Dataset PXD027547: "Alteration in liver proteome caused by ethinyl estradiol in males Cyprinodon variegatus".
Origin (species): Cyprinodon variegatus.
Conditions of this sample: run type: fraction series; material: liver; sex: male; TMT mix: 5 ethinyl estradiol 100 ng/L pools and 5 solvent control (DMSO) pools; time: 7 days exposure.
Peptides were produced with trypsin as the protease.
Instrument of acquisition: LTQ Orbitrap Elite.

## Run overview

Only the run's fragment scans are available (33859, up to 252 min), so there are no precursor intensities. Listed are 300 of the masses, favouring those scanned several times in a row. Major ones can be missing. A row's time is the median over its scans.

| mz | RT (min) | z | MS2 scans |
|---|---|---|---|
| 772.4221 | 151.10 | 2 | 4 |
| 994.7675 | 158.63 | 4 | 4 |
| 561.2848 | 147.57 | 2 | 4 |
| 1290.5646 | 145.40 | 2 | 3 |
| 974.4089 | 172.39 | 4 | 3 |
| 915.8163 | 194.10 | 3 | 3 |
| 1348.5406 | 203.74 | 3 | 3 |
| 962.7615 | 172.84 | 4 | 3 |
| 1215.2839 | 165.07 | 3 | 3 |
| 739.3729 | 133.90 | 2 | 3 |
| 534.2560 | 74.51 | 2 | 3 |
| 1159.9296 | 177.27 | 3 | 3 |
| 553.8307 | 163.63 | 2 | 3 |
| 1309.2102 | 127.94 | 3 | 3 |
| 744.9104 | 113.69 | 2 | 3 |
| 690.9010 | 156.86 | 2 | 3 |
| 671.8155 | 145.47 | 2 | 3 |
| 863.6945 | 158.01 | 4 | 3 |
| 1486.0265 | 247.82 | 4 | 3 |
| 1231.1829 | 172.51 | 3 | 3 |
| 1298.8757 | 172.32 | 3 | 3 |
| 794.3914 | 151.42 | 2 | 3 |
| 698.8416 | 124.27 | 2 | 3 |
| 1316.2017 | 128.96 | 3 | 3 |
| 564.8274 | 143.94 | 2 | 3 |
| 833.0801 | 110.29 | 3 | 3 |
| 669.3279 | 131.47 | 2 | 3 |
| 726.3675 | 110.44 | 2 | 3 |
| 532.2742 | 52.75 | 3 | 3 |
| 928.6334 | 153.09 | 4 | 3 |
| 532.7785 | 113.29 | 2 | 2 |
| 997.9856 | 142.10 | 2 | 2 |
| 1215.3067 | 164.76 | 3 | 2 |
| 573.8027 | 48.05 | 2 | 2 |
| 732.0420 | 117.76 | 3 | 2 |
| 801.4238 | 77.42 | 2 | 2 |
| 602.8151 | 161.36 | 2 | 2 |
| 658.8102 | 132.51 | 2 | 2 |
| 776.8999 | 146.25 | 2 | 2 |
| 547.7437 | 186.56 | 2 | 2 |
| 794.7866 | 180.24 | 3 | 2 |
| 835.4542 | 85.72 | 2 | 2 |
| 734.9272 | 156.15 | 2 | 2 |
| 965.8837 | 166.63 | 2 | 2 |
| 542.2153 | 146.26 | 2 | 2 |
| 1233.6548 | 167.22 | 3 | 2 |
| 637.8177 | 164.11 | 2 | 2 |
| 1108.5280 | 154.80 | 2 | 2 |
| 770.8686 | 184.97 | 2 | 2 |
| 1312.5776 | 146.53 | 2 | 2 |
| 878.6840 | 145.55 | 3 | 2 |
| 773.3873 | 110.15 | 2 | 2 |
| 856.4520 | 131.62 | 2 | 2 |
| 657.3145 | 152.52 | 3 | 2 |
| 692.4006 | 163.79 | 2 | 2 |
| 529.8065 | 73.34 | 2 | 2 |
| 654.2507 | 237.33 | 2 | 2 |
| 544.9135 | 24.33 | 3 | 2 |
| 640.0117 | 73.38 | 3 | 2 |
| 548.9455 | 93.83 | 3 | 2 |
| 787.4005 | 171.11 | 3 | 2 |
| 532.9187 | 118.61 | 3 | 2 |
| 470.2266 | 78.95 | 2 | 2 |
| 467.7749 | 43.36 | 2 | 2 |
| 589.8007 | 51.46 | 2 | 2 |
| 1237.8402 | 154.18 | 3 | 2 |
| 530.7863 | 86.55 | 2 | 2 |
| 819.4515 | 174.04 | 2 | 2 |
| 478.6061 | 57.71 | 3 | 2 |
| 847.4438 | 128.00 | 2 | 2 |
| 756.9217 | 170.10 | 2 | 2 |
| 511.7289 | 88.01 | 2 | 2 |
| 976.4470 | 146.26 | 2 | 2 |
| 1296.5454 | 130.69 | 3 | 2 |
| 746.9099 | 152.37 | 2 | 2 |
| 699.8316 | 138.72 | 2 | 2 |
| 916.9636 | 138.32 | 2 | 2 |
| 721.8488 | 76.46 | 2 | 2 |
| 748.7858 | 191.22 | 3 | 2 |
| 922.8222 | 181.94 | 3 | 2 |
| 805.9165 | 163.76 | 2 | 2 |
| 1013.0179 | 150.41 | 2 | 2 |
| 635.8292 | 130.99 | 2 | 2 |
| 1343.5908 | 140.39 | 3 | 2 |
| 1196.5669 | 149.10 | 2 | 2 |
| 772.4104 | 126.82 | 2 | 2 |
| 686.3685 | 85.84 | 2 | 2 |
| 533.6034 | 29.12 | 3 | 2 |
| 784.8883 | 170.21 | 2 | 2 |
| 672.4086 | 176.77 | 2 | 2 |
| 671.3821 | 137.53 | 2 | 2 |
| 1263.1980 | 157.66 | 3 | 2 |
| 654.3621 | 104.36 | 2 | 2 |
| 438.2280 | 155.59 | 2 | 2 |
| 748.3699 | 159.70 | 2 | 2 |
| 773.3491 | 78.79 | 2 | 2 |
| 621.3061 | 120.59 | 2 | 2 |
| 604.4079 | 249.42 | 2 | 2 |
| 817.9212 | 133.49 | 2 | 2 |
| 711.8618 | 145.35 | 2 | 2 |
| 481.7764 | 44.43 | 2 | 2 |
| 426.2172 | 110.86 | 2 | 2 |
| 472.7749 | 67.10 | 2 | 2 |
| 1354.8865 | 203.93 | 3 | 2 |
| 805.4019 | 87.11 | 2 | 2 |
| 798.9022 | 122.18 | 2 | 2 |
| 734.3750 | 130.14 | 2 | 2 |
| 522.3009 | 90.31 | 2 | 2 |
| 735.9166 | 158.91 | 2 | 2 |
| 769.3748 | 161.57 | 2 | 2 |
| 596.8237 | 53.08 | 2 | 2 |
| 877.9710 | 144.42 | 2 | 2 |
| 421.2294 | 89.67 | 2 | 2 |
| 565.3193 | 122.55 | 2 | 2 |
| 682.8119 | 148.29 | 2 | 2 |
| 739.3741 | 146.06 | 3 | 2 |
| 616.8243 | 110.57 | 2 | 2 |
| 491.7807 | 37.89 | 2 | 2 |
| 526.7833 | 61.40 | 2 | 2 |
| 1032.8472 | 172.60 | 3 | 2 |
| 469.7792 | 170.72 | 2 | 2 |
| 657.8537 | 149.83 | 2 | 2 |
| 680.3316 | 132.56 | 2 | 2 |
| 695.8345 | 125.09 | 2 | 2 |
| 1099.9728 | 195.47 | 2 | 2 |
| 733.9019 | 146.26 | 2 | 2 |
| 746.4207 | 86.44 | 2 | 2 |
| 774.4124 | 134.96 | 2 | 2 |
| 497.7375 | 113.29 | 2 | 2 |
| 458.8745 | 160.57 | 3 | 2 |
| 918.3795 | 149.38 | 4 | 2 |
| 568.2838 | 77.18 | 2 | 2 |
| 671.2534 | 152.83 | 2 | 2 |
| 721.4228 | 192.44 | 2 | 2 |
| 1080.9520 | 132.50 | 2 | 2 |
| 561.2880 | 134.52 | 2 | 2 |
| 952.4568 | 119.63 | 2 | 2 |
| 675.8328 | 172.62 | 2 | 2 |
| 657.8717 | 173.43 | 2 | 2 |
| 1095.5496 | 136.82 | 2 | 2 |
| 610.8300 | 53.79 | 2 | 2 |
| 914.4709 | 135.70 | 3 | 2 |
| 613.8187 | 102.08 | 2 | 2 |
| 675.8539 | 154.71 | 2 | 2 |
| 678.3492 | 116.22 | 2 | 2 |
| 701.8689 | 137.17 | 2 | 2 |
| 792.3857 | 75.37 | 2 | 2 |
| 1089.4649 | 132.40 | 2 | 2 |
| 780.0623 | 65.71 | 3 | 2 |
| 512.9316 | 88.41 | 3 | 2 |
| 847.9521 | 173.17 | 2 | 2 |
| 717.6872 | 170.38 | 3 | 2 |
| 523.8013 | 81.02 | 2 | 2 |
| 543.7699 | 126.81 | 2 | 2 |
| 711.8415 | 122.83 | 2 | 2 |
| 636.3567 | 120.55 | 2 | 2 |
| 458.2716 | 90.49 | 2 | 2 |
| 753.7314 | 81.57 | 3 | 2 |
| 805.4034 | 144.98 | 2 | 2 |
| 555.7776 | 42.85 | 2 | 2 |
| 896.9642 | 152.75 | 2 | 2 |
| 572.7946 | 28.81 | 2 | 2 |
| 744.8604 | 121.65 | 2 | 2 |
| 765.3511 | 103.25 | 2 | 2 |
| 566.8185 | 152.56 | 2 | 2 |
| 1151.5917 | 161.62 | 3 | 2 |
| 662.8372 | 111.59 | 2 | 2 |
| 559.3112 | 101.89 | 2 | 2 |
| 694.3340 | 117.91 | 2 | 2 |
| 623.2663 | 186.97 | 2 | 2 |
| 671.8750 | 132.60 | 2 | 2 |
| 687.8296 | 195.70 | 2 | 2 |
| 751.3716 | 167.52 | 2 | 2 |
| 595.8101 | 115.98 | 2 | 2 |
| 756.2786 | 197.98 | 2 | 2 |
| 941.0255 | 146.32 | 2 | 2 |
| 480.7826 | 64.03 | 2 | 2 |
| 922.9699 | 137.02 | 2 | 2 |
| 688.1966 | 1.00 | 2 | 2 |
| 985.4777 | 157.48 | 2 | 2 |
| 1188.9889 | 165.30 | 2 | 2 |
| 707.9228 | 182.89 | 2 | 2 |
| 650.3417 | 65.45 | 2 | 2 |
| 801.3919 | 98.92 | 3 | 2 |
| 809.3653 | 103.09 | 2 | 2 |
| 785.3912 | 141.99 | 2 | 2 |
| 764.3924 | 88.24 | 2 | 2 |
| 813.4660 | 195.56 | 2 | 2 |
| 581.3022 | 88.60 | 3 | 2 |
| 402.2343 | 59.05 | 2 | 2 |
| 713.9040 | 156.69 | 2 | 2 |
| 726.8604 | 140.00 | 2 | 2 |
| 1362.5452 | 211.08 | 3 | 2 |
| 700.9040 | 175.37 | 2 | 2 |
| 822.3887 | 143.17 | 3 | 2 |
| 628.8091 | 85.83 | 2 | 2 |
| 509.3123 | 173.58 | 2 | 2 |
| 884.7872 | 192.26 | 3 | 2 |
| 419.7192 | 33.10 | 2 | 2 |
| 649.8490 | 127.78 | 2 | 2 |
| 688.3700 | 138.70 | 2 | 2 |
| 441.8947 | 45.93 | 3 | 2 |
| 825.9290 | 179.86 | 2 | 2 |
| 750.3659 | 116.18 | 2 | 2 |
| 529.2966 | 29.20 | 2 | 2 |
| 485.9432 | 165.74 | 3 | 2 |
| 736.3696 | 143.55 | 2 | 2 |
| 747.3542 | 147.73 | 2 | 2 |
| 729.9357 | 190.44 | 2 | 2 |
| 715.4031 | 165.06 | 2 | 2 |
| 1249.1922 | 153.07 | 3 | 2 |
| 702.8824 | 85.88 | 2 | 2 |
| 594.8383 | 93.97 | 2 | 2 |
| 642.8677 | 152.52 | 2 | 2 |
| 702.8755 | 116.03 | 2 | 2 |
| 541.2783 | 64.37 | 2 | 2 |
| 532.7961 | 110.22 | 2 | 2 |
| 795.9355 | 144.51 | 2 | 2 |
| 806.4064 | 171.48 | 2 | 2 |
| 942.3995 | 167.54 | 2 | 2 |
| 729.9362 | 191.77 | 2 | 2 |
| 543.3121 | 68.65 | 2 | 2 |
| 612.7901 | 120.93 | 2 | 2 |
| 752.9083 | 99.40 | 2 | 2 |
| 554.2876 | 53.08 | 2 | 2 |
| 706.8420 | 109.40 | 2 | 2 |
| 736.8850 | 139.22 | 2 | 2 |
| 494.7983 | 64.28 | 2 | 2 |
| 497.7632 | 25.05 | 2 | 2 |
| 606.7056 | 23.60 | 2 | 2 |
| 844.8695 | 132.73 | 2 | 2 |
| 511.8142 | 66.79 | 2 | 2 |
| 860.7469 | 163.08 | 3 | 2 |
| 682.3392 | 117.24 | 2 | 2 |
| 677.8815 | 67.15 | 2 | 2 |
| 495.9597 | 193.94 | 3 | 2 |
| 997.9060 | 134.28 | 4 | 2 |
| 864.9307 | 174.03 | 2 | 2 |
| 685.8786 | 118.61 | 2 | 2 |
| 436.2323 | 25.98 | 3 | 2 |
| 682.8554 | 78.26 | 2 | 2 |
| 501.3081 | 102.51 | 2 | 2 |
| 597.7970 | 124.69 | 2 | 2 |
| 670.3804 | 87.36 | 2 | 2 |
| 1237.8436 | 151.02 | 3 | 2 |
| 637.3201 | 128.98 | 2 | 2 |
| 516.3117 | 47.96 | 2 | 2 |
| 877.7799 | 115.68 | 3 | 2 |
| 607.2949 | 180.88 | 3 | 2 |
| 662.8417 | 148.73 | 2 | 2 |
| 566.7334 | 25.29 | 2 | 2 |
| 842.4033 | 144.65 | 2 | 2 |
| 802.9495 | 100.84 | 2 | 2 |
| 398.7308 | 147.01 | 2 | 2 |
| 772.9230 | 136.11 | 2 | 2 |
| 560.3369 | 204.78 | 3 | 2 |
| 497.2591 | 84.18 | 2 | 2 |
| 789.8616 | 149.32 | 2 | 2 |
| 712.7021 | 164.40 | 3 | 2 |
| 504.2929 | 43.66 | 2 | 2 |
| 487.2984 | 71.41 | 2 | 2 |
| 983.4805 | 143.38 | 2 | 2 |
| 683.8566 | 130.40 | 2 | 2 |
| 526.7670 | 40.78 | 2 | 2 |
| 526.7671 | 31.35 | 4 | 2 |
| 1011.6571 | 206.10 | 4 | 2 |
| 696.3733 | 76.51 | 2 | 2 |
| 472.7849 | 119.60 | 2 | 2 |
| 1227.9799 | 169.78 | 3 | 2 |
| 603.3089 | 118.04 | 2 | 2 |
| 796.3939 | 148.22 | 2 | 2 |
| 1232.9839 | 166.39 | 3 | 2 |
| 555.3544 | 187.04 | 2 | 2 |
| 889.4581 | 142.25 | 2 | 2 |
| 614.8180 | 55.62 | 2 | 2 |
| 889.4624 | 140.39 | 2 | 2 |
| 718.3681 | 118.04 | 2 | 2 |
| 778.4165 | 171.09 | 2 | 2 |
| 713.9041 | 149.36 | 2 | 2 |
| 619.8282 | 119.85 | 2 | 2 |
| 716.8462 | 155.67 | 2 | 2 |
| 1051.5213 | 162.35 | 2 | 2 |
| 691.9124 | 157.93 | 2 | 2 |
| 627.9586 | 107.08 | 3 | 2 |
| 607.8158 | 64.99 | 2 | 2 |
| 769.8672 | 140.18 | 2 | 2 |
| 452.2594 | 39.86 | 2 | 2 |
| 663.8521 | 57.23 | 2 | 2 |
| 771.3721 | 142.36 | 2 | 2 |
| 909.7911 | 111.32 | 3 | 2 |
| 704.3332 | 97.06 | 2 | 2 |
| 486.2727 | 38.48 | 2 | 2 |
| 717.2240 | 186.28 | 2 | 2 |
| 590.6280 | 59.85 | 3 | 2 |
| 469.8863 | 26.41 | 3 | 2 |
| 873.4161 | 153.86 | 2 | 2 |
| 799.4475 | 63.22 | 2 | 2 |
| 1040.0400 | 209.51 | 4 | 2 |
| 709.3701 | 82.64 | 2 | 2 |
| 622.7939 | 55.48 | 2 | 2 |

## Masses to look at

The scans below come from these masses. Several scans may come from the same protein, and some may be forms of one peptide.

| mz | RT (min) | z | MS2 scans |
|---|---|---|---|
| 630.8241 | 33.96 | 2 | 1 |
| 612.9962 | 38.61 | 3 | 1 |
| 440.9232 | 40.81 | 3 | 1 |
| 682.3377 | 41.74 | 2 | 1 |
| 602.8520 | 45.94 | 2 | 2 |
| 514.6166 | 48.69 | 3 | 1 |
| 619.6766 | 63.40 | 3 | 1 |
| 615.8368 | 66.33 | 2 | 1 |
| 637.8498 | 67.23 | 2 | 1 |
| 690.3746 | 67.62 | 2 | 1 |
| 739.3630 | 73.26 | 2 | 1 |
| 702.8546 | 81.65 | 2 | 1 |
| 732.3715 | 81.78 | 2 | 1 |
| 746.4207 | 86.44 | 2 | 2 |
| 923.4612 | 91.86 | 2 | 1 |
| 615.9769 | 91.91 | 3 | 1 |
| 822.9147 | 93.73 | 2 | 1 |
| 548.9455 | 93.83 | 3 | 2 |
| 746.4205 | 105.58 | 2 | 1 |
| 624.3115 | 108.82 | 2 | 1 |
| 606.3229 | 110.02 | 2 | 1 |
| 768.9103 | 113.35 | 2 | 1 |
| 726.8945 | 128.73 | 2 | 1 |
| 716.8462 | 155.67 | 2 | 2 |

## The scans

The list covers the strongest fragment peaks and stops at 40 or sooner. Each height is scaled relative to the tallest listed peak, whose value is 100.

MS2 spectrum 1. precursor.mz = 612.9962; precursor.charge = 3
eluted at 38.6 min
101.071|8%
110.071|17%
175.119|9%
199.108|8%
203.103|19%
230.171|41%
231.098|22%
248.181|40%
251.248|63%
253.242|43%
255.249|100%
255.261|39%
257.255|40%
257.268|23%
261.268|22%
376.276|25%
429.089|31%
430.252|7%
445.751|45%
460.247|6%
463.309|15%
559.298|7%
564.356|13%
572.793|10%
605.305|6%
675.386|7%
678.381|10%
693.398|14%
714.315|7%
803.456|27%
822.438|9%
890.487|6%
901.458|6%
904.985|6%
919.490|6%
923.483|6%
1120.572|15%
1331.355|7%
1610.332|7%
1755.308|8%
Peak identities: [(101.071, "immonium Q"), (230.171, "intact tag"), (376.276, "y1"), (460.247, "y6²⁺"), (463.309, "y2"), (564.356, "y3"), (572.793, "b8²⁺"), (675.386, "y4-H2O"), (693.398, "y4"), (822.438, "y5"), (901.458, "b6-NH3"), (919.490, "y6")]
Likeliest peptide: (tmt)-RTESQSPEETSK(tmt) - high
Protein: Uncharacterized LOC107100857 (A0A3Q2CGJ7)

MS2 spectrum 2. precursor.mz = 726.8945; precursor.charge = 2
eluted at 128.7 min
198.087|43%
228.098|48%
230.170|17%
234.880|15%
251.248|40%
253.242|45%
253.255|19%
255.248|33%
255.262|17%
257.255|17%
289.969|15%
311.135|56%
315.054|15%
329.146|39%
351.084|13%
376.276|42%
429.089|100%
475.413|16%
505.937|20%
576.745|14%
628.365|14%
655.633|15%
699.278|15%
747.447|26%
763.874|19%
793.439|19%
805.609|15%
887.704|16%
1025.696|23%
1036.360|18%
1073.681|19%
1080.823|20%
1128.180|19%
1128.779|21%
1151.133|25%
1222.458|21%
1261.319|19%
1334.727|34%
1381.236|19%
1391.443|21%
Peak identities: [(228.098, "b2"), (230.170, "intact tag"), (311.135, "b3-H2O"), (329.146, "b3"), (376.276, "y1"), (747.447, "y4")]
Likeliest peptide: (ac)-ANTITYEELK(tmt) - high
Protein: Thiosulfate sulfurtransferase like domain containing 1 (A0A3Q2E2L6)

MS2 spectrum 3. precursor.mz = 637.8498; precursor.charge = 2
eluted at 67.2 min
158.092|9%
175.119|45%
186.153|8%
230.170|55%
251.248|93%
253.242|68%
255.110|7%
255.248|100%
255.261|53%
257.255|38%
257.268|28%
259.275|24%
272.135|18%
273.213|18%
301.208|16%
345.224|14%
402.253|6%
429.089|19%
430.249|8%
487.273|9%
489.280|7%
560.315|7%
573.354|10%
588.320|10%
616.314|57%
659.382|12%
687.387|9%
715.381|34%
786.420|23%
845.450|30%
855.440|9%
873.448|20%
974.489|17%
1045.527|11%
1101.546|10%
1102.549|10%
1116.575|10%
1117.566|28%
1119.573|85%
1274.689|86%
Peak identities: [(158.092, "y1-NH3"), (175.119, "y1"), (230.170, "intact tag"), (272.135, "y2-NH3"), (273.213, "a1"), (301.208, "b1"), (430.249, "b2"), (487.273, "b3"), (489.280, "y4"), (560.315, "y5"), (588.320, "a4"), (616.314, "b4"), (659.382, "y6"), (687.387, "a5"), (715.381, "b5"), (786.420, "b6"), (845.450, "y8"), (855.440, "b7-H2O"), (873.448, "b7"), (974.489, "y9"), (1274.689, "precursor")]
Likeliest peptide: (tmt)-AEGEVASLNR - very high
Protein: a variant or close relative of Tropomyosin 4a (A0A3Q2C9B2)

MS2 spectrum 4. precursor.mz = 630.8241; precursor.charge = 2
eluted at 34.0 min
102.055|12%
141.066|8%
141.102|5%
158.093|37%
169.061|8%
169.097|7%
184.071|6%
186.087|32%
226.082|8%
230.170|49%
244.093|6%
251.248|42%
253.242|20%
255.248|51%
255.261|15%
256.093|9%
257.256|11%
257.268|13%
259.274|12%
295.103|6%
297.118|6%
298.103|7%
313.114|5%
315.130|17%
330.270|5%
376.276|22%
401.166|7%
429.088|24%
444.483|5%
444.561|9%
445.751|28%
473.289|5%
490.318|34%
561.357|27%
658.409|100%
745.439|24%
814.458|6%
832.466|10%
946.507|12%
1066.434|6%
Peak identities: [(102.055, "immonium E"), (141.102, "PA-CO internal"), (158.093, "a2"), (169.061, "b2-NH3"), (169.097, "PA internal"), (186.087, "b2"), (226.082, "EN-H2O internal"), (230.170, "intact tag"), (244.093, "EN internal"), (297.118, "b3-H2O"), (298.103, "b3-NH3"), (315.130, "b3"), (376.276, "y1"), (473.289, "y2-NH3"), (490.318, "y2"), (561.357, "y3"), (658.409, "y4"), (745.439, "y5"), (814.458, "y6-H2O"), (832.466, "y6"), (946.507, "y7")]
Likeliest peptide: NAENSSPANK(tmt) - very high
Protein: Coronin (A0A3Q2EJQ5)

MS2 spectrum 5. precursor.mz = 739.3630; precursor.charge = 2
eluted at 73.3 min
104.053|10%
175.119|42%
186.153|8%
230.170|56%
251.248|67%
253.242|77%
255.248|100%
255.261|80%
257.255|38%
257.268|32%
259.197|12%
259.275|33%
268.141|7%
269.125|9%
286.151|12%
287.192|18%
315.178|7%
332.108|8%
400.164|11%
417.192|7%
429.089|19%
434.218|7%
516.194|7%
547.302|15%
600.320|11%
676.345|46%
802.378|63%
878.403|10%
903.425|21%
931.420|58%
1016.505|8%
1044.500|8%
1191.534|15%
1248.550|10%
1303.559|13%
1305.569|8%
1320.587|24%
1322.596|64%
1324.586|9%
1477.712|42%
Peak identities: [(104.053, "immonium M"), (175.119, "y1"), (230.170, "intact tag"), (259.197, "a1"), (286.151, "y2-NH3"), (287.192, "b1"), (332.108, "ESD internal"), (417.192, "y3-NH3"), (434.218, "y3"), (516.194, "PSESD internal"), (547.302, "y4"), (600.320, "b4"), (676.345, "y5"), (802.378, "b6"), (878.403, "y7"), (903.425, "a7"), (931.420, "b7"), (1016.505, "a8"), (1044.500, "b8"), (1191.534, "y10"), (1477.712, "precursor")]
Likeliest peptide: (tmt)-GPSESDELMQR - very high
Protein: Glucose-6-phosphate 1-dehydrogenase (A0A3Q2GRN3)

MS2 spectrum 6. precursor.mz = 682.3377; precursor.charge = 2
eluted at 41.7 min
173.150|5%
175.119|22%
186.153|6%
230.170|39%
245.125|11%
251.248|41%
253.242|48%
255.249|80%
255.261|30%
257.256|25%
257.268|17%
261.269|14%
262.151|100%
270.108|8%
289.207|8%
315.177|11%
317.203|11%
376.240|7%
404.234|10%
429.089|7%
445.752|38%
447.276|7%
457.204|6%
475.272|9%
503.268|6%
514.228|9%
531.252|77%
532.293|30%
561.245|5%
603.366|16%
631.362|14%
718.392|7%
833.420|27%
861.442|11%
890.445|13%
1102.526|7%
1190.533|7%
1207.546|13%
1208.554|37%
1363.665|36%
Peak identities: [(175.119, "y1"), (230.170, "intact tag"), (245.125, "y2-NH3"), (262.151, "y2"), (270.108, "DGP internal"), (289.207, "a1"), (317.203, "b1"), (376.240, "a2"), (404.234, "b2"), (447.276, "a3"), (457.204, "y4-NH3"), (475.272, "b3"), (514.228, "y5-NH3"), (531.252, "y5"), (532.293, "b4"), (603.366, "a5"), (631.362, "b5"), (718.392, "b6"), (833.420, "b7"), (890.445, "b8"), (1102.526, "b10"), (1363.665, "precursor")]
Likeliest peptide: (tmt)-SSAGVSDGPDSR - very high
Protein: 5'-3' exoribonuclease (A0A3Q2DAQ1)

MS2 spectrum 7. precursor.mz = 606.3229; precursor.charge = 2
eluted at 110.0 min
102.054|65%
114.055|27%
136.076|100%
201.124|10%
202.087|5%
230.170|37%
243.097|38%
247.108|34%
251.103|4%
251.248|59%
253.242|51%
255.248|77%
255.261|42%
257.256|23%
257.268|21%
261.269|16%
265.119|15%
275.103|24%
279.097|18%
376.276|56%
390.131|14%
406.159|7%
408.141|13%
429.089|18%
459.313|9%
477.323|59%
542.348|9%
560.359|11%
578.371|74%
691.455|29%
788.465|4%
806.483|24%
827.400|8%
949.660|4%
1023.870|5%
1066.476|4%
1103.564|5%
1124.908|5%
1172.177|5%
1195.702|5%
Peak identities: [(102.054, "immonium E"), (114.055, "b1"), (136.076, "immonium Y"), (230.170, "intact tag"), (243.097, "b2"), (251.103, "YD-CO internal"), (279.097, "YD internal"), (376.276, "y1"), (390.131, "EYD-H2O internal"), (406.159, "b3"), (408.141, "EYD internal"), (459.313, "y2-H2O"), (477.323, "y2"), (560.359, "y3-H2O"), (578.371, "y3"), (691.455, "y4"), (788.465, "y5-H2O"), (806.483, "y5")]
Likeliest peptide: (ac)-AEYDLTTK(tmt) - very high
Protein: Eukaryotic translation initiation factor 3 subunit E (EIF3E, A0A3Q2E2Y7)

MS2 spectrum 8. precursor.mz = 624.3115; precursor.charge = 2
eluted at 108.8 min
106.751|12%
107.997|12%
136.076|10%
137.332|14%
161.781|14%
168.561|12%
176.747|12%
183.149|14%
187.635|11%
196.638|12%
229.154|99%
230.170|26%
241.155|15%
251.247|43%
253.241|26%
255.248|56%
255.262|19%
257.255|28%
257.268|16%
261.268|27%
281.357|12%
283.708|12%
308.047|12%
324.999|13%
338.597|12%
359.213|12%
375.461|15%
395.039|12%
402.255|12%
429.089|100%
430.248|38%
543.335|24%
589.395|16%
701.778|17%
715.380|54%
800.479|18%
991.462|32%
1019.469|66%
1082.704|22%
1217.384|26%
Peak identities: [(229.154, "y2"), (230.170, "intact tag"), (359.213, "b1"), (402.255, "a2"), (430.248, "b2"), (543.335, "b3"), (715.380, "b5"), (1019.469, "b8")]
Likeliest peptide: (tmt)-EALGDSGC(cam)PI - very high
Protein: Mitochondrial calcium uptake 2 (A0A3Q2EDL3)

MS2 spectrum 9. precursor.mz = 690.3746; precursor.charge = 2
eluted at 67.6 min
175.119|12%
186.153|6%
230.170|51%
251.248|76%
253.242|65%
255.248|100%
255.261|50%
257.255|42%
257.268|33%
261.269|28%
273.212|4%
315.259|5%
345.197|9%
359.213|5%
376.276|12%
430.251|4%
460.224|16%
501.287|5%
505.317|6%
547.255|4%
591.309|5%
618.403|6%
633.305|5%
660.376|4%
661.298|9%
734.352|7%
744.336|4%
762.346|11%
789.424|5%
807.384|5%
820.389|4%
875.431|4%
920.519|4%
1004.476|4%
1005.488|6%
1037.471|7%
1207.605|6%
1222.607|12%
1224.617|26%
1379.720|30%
Peak identities: [(230.170, "intact tag"), (345.197, "b1"), (376.276, "y1"), (460.224, "b2"), (505.317, "y2"), (547.255, "b3"), (618.403, "y3"), (633.305, "a4"), (661.298, "b4"), (734.352, "a5"), (744.336, "b5-H2O"), (762.346, "b5"), (875.431, "b6"), (920.519, "y6"), (1004.476, "b7")]
Likeliest peptide: (tmt)-DDSNTLEK(tmt) - high
Protein: Cell division control protein 42 homolog (A0A3Q2CFM7)
Probably mixed in: (tmt)-ITESESEVTR, charge 2, m/z 690.37; its peaks: y1 175.119, y5 591.309, b4 660.376, b5 789.424, y7 807.384, b7 1005.488, y9 1037.471

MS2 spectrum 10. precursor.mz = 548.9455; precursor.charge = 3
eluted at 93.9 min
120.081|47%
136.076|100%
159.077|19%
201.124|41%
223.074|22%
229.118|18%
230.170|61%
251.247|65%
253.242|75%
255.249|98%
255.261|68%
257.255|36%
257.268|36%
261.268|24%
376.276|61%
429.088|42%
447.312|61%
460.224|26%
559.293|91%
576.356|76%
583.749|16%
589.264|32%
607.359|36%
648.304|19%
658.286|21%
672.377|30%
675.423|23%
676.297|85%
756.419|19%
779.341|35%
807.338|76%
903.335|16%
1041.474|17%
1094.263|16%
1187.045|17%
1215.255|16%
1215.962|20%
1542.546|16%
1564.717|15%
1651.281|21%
Peak identities: [(136.076, "immonium Y"), (230.170, "intact tag"), (376.276, "y1"), (447.312, "y2"), (460.224, "b2"), (576.356, "y3"), (589.264, "b3"), (648.304, "a4"), (658.286, "b4-H2O"), (675.423, "y4"), (676.297, "b4"), (779.341, "a5"), (807.338, "b5")]
Likeliest peptide: (tmt)-DDESMYVEAK(tmt) - very high
Protein: Arp2/3 complex 34 kDa subunit (A0A3Q2DNW0)

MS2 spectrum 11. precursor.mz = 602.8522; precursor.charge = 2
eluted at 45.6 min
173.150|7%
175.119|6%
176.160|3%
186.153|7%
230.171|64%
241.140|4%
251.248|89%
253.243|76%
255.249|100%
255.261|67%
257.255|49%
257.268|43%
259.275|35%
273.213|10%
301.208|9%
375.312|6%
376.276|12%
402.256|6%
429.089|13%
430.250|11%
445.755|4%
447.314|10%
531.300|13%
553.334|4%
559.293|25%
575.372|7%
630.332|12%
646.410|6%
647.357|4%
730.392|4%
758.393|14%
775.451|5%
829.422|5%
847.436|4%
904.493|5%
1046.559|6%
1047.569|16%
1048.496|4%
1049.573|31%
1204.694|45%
Peak identities: [(230.171, "intact tag"), (273.213, "a1"), (301.208, "b1"), (376.276, "y1"), (402.256, "a2"), (430.250, "b2"), (447.314, "y2"), (531.300, "a3"), (559.293, "b3"), (575.372, "y3"), (630.332, "b4"), (646.410, "y4"), (730.392, "a5"), (758.393, "b5"), (775.451, "y5"), (829.422, "b6"), (904.493, "y6"), (1204.694, "precursor")]
Likeliest peptide: (tmt)-AEEAQAK(tmt) - high
Protein: Pdgfa associated protein 1a (A0A3Q2GRW8)

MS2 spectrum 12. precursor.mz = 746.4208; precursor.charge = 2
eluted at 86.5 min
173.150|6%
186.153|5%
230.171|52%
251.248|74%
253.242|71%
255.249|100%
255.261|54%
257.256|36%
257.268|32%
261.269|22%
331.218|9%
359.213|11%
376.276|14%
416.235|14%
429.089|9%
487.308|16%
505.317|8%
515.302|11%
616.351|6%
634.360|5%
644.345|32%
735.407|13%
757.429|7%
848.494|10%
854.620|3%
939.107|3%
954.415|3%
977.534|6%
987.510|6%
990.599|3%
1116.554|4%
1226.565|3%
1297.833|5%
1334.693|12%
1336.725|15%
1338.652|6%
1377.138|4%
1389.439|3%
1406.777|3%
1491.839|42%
Peak identities: [(230.171, "intact tag"), (331.218, "a1"), (359.213, "b1"), (376.276, "y1"), (416.235, "b2"), (487.308, "a3"), (505.317, "y2"), (515.302, "b3"), (616.351, "y3-H2O"), (634.360, "y3"), (644.345, "b4"), (735.407, "y4"), (757.429, "b5"), (848.494, "y5"), (977.534, "y6"), (987.510, "b7"), (1116.554, "b8")]
Likeliest peptide: (tmt)-EGVELTEEK(tmt) - very high
Protein: 5'-3' exoribonuclease (A0A3Q2DAQ1)

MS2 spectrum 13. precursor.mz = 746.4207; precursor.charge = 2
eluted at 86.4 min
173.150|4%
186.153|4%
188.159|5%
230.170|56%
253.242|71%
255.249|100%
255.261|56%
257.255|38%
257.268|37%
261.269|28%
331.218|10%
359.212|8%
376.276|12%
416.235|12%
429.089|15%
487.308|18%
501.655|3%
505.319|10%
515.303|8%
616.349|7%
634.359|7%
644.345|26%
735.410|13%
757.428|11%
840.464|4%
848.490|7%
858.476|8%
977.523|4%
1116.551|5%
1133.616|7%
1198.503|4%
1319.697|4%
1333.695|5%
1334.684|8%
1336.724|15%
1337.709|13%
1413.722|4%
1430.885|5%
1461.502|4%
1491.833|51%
The same precursor as scan 12 and at about the same time. Shared peaks include that scan's b5, b8, y1, y2, y3, y4, y5 and y6.
Peak identities: [(230.170, "intact tag"), (331.218, "a1"), (359.212, "b1"), (376.276, "y1"), (416.235, "b2"), (487.308, "a3"), (505.319, "y2"), (515.303, "b3"), (616.349, "y3-H2O"), (634.359, "y3"), (644.345, "b4"), (735.410, "y4"), (757.428, "b5"), (840.464, "b6-H2O"), (848.490, "y5"), (858.476, "b6"), (977.523, "y6"), (1116.551, "b8"), (1133.616, "y8"), (1491.833, "precursor")]
Likeliest peptide: (tmt)-EGVELTEEK(tmt) - very high
Protein: 5'-3' exoribonuclease (A0A3Q2DAQ1)

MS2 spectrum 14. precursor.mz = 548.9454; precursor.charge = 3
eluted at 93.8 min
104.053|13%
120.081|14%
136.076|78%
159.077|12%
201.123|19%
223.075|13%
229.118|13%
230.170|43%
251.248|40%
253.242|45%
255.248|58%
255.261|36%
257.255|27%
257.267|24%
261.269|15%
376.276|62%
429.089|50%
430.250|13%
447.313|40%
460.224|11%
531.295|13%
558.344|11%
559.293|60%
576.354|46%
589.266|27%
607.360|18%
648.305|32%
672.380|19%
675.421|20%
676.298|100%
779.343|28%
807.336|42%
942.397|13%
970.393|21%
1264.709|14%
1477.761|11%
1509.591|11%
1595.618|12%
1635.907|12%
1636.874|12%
Same precursor as scan 10 and at about the same time. Shared peaks include scan 10's b2, b3, b4, b5, y1, y2, y3 and y4.
Peak identities: [(104.053, "immonium M"), (136.076, "immonium Y"), (201.123, "VE-CO internal"), (229.118, "VE internal"), (230.170, "intact tag"), (376.276, "y1"), (447.313, "y2"), (460.224, "b2"), (558.344, "y3-H2O"), (576.354, "y3"), (589.266, "b3"), (648.305, "a4"), (675.421, "y4"), (676.298, "b4"), (779.343, "a5"), (807.336, "b5"), (970.393, "b6")]
Likeliest peptide: (tmt)-DDESMYVEAK(tmt) - very high
Protein: Arp2/3 complex 34 kDa subunit (A0A3Q2DNW0)

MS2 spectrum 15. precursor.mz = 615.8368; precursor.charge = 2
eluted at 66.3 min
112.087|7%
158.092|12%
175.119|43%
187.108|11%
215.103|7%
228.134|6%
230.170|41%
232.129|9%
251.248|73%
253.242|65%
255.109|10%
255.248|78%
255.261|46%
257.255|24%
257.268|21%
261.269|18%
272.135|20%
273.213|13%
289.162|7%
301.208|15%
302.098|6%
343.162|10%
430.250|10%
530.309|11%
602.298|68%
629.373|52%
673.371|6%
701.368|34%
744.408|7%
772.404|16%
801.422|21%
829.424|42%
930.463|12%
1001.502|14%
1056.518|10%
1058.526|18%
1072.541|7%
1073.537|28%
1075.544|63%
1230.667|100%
Peak identities: [(112.087, "immonium R-NH3"), (158.092, "y1-NH3"), (175.119, "y1"), (228.134, "VAG internal"), (230.170, "intact tag"), (272.135, "y2-NH3"), (273.213, "a1"), (289.162, "y2"), (301.208, "b1"), (302.098, "EGD internal"), (343.162, "GDVA internal"), (430.250, "b2"), (530.309, "y5"), (602.298, "b4"), (629.373, "y6"), (673.371, "a5"), (701.368, "b5"), (744.408, "a6"), (772.404, "b6"), (801.422, "y8"), (829.424, "b7"), (930.463, "y9"), (1230.667, "precursor")]
Likeliest peptide: (tmt)-AEGDVAGLNR - very high
Protein: Tropomyosin 4a (A0A3Q2C9B2)

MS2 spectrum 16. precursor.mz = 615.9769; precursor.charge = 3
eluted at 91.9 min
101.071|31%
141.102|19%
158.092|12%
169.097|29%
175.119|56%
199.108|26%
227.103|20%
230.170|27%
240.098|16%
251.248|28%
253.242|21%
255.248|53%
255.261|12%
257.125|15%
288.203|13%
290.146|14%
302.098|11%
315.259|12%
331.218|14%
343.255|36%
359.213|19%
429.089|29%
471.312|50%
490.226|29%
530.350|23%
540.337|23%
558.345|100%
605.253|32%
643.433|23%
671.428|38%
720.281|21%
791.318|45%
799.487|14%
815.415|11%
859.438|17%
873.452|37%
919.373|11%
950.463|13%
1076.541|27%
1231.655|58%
Peak identities: [(101.071, "immonium Q"), (158.092, "y1-NH3"), (175.119, "y1"), (230.170, "intact tag"), (257.125, "QQ internal"), (290.146, "y2"), (302.098, "ADD internal"), (315.259, "a1"), (343.255, "b1"), (471.312, "b2"), (490.226, "y4"), (530.350, "a3"), (540.337, "b3-H2O"), (558.345, "b3"), (605.253, "y5"), (643.433, "a4"), (671.428, "b4"), (720.281, "y6"), (791.318, "y7"), (799.487, "b5"), (919.373, "y8")]
Likeliest peptide: (tmt)-IQSLQQQADDAEDR - very high
Protein: Tropomyosin 4a (A0A3Q2C9B2)

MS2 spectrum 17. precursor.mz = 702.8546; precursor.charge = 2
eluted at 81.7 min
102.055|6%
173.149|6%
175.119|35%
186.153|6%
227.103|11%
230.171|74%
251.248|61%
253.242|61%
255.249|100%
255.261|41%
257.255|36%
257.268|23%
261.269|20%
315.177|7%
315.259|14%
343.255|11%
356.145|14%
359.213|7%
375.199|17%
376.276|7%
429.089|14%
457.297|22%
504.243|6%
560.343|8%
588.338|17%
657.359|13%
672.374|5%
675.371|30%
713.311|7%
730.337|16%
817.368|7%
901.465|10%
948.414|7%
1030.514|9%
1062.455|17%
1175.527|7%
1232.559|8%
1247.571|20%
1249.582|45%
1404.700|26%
Peak identities: [(102.055, "immonium E"), (175.119, "y1"), (230.171, "intact tag"), (315.259, "a1"), (343.255, "b1"), (356.145, "PEE internal"), (375.199, "y3"), (457.297, "b2"), (504.243, "y4"), (560.343, "a3"), (588.338, "b3"), (657.359, "b4-H2O"), (675.371, "b4"), (713.311, "y6-NH3"), (730.337, "y6"), (817.368, "y7"), (901.465, "b6"), (948.414, "y8"), (1030.514, "b7"), (1062.455, "y9"), (1404.700, "precursor")]
Likeliest peptide: (tmt)-LNMSPEEAER - very high
Protein: Eukaryotic translation initiation factor 3 subunit E (EIF3E, A0A3Q2E2Y7)

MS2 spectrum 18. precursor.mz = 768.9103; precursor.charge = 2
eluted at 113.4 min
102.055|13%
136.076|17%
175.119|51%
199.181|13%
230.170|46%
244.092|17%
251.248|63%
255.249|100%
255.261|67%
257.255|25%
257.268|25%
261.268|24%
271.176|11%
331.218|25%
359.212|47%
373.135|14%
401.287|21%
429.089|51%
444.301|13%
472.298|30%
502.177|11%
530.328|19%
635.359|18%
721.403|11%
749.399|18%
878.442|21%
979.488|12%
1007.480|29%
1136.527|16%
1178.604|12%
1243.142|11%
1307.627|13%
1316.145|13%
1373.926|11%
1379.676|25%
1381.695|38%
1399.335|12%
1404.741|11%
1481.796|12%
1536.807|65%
Peak identities: [(102.055, "immonium E"), (136.076, "immonium Y"), (175.119, "y1"), (230.170, "intact tag"), (271.176, "y2-NH3"), (331.218, "a1"), (359.212, "b1"), (373.135, "NEE internal"), (401.287, "y3"), (444.301, "a2"), (472.298, "b2"), (502.177, "NEEE internal"), (530.328, "y4"), (635.359, "b3"), (721.403, "a4"), (749.399, "b4"), (878.442, "b5"), (979.488, "a6"), (1007.480, "b6"), (1136.527, "b7"), (1178.604, "y9"), (1536.807, "precursor")]
Likeliest peptide: (tmt)-EIYNEEELLR - very high
Protein: Eukaryotic translation initiation factor 3 subunit E (EIF3E, A0A3Q2E2Y7)

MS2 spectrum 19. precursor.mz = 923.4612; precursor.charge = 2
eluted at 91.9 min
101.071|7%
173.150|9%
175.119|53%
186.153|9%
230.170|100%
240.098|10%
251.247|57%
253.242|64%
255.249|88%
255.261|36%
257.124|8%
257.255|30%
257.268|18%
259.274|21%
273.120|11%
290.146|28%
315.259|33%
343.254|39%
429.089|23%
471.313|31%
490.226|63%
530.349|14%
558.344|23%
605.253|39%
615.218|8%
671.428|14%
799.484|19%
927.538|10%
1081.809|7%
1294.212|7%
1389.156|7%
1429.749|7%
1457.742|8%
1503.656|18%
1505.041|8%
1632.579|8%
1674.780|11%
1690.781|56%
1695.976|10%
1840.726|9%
The same neutral mass as scan 16, at another charge and at about the same time. Shared peaks include that scan's b2, b3, b4, b5, y1, y2, y4 and y5.
Peak identities: [(101.071, "immonium Q"), (175.119, "y1"), (230.170, "intact tag"), (273.120, "y2-NH3"), (290.146, "y2"), (315.259, "a1"), (343.254, "b1"), (471.313, "b2"), (490.226, "y4"), (530.349, "a3"), (558.344, "b3"), (605.253, "y5"), (671.428, "b4"), (799.484, "b5"), (927.538, "b6"), (1503.656, "y13")]
Likeliest peptide: (tmt)-IQSLQQQADDAEDR - very high
Protein: Tropomyosin 4a (A0A3Q2C9B2)

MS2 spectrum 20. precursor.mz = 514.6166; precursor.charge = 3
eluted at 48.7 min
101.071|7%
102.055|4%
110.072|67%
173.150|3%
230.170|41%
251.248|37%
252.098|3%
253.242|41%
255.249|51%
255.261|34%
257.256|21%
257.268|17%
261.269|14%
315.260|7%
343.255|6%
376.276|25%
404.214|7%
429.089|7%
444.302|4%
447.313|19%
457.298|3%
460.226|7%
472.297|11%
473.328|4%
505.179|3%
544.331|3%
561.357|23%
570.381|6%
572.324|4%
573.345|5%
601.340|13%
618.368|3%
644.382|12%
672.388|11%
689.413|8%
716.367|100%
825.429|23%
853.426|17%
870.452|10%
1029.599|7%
Peak identities: [(101.071, "immonium Q"), (102.055, "immonium E"), (110.072, "immonium H"), (230.170, "intact tag"), (315.260, "a1"), (343.255, "b1"), (376.276, "y1"), (444.302, "a2"), (447.313, "y2"), (472.297, "b2"), (544.331, "y3-NH3"), (561.357, "y3"), (573.345, "a3"), (601.340, "b3"), (672.388, "y4-NH3"), (689.413, "y4"), (716.367, "b4"), (825.429, "a5"), (853.426, "b5")]
Likeliest peptide: (tmt)-LEEDHQNAK(tmt) - very high
Protein: Threonine aldolase 1 (A0A3Q2DHE5)

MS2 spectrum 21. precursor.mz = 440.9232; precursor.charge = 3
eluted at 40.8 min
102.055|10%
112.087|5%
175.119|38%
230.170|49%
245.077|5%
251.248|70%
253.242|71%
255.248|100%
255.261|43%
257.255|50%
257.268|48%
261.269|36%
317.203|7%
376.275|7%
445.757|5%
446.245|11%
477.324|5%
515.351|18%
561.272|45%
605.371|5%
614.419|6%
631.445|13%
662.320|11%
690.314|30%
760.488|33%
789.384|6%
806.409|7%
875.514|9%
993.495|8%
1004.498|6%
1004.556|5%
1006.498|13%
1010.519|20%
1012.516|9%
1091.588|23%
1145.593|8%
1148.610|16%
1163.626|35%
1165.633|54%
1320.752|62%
Peak identities: [(102.055, "immonium E"), (112.087, "immonium R-NH3"), (175.119, "y1"), (230.170, "intact tag"), (317.203, "b1"), (446.245, "b2"), (515.351, "y2-NH3"), (561.272, "b3"), (614.419, "y3-NH3"), (631.445, "y3"), (662.320, "a4"), (690.314, "b4"), (760.488, "y4"), (789.384, "b5"), (875.514, "y5"), (1004.556, "y6"), (1320.752, "precursor")]
Likeliest peptide: (tmt)-SEDEVK(tmt)R - high
Protein: Thiosulfate sulfurtransferase like domain containing 1 (A0A3Q2E2L6)

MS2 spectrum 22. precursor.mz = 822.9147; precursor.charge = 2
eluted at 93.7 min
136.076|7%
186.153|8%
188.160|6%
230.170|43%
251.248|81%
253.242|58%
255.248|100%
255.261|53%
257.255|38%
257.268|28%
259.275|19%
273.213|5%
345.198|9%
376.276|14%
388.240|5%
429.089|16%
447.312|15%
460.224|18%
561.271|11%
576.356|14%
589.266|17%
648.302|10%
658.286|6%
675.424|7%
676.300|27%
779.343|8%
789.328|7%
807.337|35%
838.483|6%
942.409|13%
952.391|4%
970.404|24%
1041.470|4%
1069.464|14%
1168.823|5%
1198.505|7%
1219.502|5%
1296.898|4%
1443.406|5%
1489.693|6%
Same neutral mass as scan 10, at another charge and at about the same time. Shared peaks include that scan's b2, b3, b4, b5, y1, y2, y3 and y4.
Peak identities: [(136.076, "immonium Y"), (230.170, "intact tag"), (345.198, "b1"), (376.276, "y1"), (447.312, "y2"), (460.224, "b2"), (561.271, "a3"), (576.356, "y3"), (589.266, "b3"), (648.302, "a4"), (658.286, "b4-H2O"), (675.424, "y4"), (676.300, "b4"), (779.343, "a5"), (789.328, "b5-H2O"), (807.337, "b5"), (838.483, "y5"), (942.409, "a6"), (952.391, "b6-H2O"), (970.404, "b6"), (1041.470, "a7"), (1069.464, "b7"), (1198.505, "b8")]
Likeliest peptide: (tmt)-DDESMYVEAK(tmt) - very high
Protein: Arp2/3 complex 34 kDa subunit (A0A3Q2DNW0)

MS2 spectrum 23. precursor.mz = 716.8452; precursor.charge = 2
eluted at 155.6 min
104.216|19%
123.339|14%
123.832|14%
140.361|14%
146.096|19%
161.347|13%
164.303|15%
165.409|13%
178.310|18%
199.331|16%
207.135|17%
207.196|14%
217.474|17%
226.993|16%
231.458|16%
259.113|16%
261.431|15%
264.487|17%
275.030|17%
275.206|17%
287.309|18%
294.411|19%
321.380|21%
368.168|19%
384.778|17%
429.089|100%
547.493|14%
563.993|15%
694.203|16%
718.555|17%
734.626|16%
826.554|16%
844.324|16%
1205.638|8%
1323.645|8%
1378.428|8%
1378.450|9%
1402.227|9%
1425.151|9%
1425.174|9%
Peak identities: nothing assigned
Likeliest peptide: unknown

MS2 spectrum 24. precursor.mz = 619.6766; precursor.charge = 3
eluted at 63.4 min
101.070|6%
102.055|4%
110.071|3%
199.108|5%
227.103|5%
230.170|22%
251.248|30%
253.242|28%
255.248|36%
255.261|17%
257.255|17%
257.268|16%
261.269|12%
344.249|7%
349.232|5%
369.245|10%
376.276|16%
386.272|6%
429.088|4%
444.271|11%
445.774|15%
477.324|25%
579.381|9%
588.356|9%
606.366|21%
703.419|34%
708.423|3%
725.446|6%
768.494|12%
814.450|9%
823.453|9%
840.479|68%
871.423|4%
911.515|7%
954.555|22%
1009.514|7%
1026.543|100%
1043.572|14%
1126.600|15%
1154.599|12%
Peak identities: [(101.070, "immonium Q"), (102.055, "immonium E"), (199.108, "PE-CO internal"), (227.103, "PE internal"), (230.170, "intact tag"), (376.276, "y1"), (386.272, "b1"), (477.324, "y2"), (579.381, "b3-NH3"), (588.356, "y3-H2O"), (606.366, "y3"), (703.419, "y4"), (708.423, "b4-NH3"), (725.446, "b4"), (814.450, "y5-NH3"), (823.453, "b5-NH3"), (840.479, "b5"), (911.515, "b6"), (1009.514, "b7-NH3"), (1026.543, "b7"), (1126.600, "a8"), (1154.599, "b8")]
Likeliest peptide: (tmt)-RPLEDADQPETK(tmt) - very high
Protein: Far upstream element (FUSE) binding protein 1 (A0A3Q2FW85)

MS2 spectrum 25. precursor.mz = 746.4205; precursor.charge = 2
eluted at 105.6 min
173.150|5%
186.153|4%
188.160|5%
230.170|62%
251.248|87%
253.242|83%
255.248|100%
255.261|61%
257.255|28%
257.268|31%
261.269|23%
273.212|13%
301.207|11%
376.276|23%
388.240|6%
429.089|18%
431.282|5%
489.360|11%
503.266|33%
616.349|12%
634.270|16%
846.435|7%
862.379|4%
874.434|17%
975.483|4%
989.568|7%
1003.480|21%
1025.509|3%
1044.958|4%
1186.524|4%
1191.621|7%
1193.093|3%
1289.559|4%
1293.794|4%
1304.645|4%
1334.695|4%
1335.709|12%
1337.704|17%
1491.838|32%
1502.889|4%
Peak identities: [(230.170, "intact tag"), (273.212, "a1"), (301.207, "b1"), (376.276, "y1"), (388.240, "b2"), (489.360, "y2"), (503.266, "b3"), (616.349, "b4"), (846.435, "a6"), (874.434, "b6"), (975.483, "a7"), (989.568, "y6"), (1003.480, "b7"), (1191.621, "y8"), (1491.838, "precursor")]
Likeliest peptide: (tmt)-ASDLEEELK(tmt) - very high
Protein: Tropomyosin 4a (A0A3Q2C9B2)

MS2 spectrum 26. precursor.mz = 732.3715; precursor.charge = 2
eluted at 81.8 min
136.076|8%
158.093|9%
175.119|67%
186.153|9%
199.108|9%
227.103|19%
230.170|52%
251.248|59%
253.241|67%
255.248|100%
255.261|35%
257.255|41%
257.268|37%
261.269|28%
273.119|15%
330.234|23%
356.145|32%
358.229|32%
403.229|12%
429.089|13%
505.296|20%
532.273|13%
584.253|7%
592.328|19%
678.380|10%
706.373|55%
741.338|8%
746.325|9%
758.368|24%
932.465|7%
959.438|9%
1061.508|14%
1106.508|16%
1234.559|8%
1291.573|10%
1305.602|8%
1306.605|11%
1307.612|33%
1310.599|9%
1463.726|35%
Peak identities: [(158.093, "y1-NH3"), (175.119, "y1"), (230.170, "intact tag"), (273.119, "y2-NH3"), (330.234, "a1"), (356.145, "PEE internal"), (358.229, "b1"), (403.229, "y3"), (505.296, "b2"), (532.273, "y4"), (584.253, "PEEID internal"), (592.328, "b3"), (678.380, "a4"), (706.373, "b4"), (741.338, "y6-NH3"), (758.368, "y6"), (932.465, "b6"), (959.438, "y8"), (1061.508, "b7"), (1106.508, "y9"), (1463.726, "precursor")]
Likeliest peptide: (tmt)-QFSNPEEIDR - very high
Protein: Pdgfa associated protein 1a (A0A3Q2GRW8)

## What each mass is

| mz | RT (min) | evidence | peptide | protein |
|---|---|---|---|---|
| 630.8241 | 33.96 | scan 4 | NAENSSPANK(tmt) | Coronin (A0A3Q2EJQ5) |
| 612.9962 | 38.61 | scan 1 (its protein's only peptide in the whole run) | (tmt)-RTESQSPEETSK(tmt) | Uncharacterized LOC107100857 (A0A3Q2CGJ7) (rests on one peptide) |
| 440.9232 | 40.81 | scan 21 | (tmt)-SEDEVK(tmt)R | Thiosulfate sulfurtransferase like domain containing 1 (A0A3Q2E2L6) |
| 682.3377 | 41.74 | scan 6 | (tmt)-SSAGVSDGPDSR | 5'-3' exoribonuclease (A0A3Q2DAQ1) |
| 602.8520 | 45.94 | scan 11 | (tmt)-AEEAQAK(tmt) | Pdgfa associated protein 1a (A0A3Q2GRW8) |
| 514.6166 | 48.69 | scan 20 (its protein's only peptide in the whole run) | (tmt)-LEEDHQNAK(tmt) | Threonine aldolase 1 (A0A3Q2DHE5) (rests on one peptide) |
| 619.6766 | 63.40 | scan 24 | (tmt)-RPLEDADQPETK(tmt) | Far upstream element (FUSE) binding protein 1 (A0A3Q2FW85) |
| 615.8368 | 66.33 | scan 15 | (tmt)-AEGDVAGLNR | Tropomyosin 4a (A0A3Q2C9B2) |
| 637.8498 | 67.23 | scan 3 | (tmt)-AEGEVASLNR | a variant or close relative of Tropomyosin 4a (A0A3Q2C9B2) |
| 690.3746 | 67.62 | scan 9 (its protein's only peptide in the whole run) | (tmt)-DDSNTLEK(tmt) | Cell division control protein 42 homolog (A0A3Q2CFM7) (rests on one peptide) |
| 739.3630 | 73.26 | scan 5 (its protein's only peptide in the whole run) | (tmt)-GPSESDELMQR | Glucose-6-phosphate 1-dehydrogenase (A0A3Q2GRN3) (rests on one peptide) |
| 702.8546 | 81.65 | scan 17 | (tmt)-LNMSPEEAER | EIF3E |
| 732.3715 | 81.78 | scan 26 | (tmt)-QFSNPEEIDR | Pdgfa associated protein 1a (A0A3Q2GRW8) |
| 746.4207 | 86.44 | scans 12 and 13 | (tmt)-EGVELTEEK(tmt) | 5'-3' exoribonuclease (A0A3Q2DAQ1) |
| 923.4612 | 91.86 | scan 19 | (tmt)-IQSLQQQADDAEDR | Tropomyosin 4a (A0A3Q2C9B2) |
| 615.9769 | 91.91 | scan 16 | (tmt)-IQSLQQQADDAEDR | Tropomyosin 4a (A0A3Q2C9B2) |
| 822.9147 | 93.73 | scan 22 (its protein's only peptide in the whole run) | (tmt)-DDESMYVEAK(tmt) | Arp2/3 complex 34 kDa subunit (A0A3Q2DNW0) (rests on one peptide) |
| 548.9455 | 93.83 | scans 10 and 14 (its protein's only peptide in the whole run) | (tmt)-DDESMYVEAK(tmt) | Arp2/3 complex 34 kDa subunit (A0A3Q2DNW0) (rests on one peptide) |
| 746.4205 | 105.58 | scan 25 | (tmt)-ASDLEEELK(tmt) | Tropomyosin 4a (A0A3Q2C9B2) |
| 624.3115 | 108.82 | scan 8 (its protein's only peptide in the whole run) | (tmt)-EALGDSGC(cam)PI | Mitochondrial calcium uptake 2 (A0A3Q2EDL3) (rests on one peptide) |
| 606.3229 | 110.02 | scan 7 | (ac)-AEYDLTTK(tmt) | EIF3E |
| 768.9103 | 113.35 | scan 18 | (tmt)-EIYNEEELLR | EIF3E |
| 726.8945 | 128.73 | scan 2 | (ac)-ANTITYEELK(tmt) | Thiosulfate sulfurtransferase like domain containing 1 (A0A3Q2E2L6) |
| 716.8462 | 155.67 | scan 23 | unknown | - |

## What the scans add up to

- Scans 2 and 21: 2 peptides of Thiosulfate sulfurtransferase like domain containing 1 (A0A3Q2E2L6). These scans cover residues 2-11 and 27-33 of its 115 residues.
- Scans 3, 15, 16, 19 and 25: 4 peptides of Tropomyosin 4a (A0A3Q2C9B2) or of its close relatives.
- Scans 6, 12 and 13: 2 peptides of 5'-3' exoribonuclease (A0A3Q2DAQ1). These scans cover residues 124-132 and 490-501 of its 883 residues.
- Scans 7, 17 and 18: 3 peptides of Eukaryotic translation initiation factor 3 subunit E (EIF3E, A0A3Q2E2Y7). These scans cover residues 2-9, 30-39 and 361-370 of its 442 residues.
- Scans 11 and 26: 2 peptides of Pdgfa associated protein 1a (A0A3Q2GRW8). These scans cover residues 15-24 and 149-155 of its 156 residues.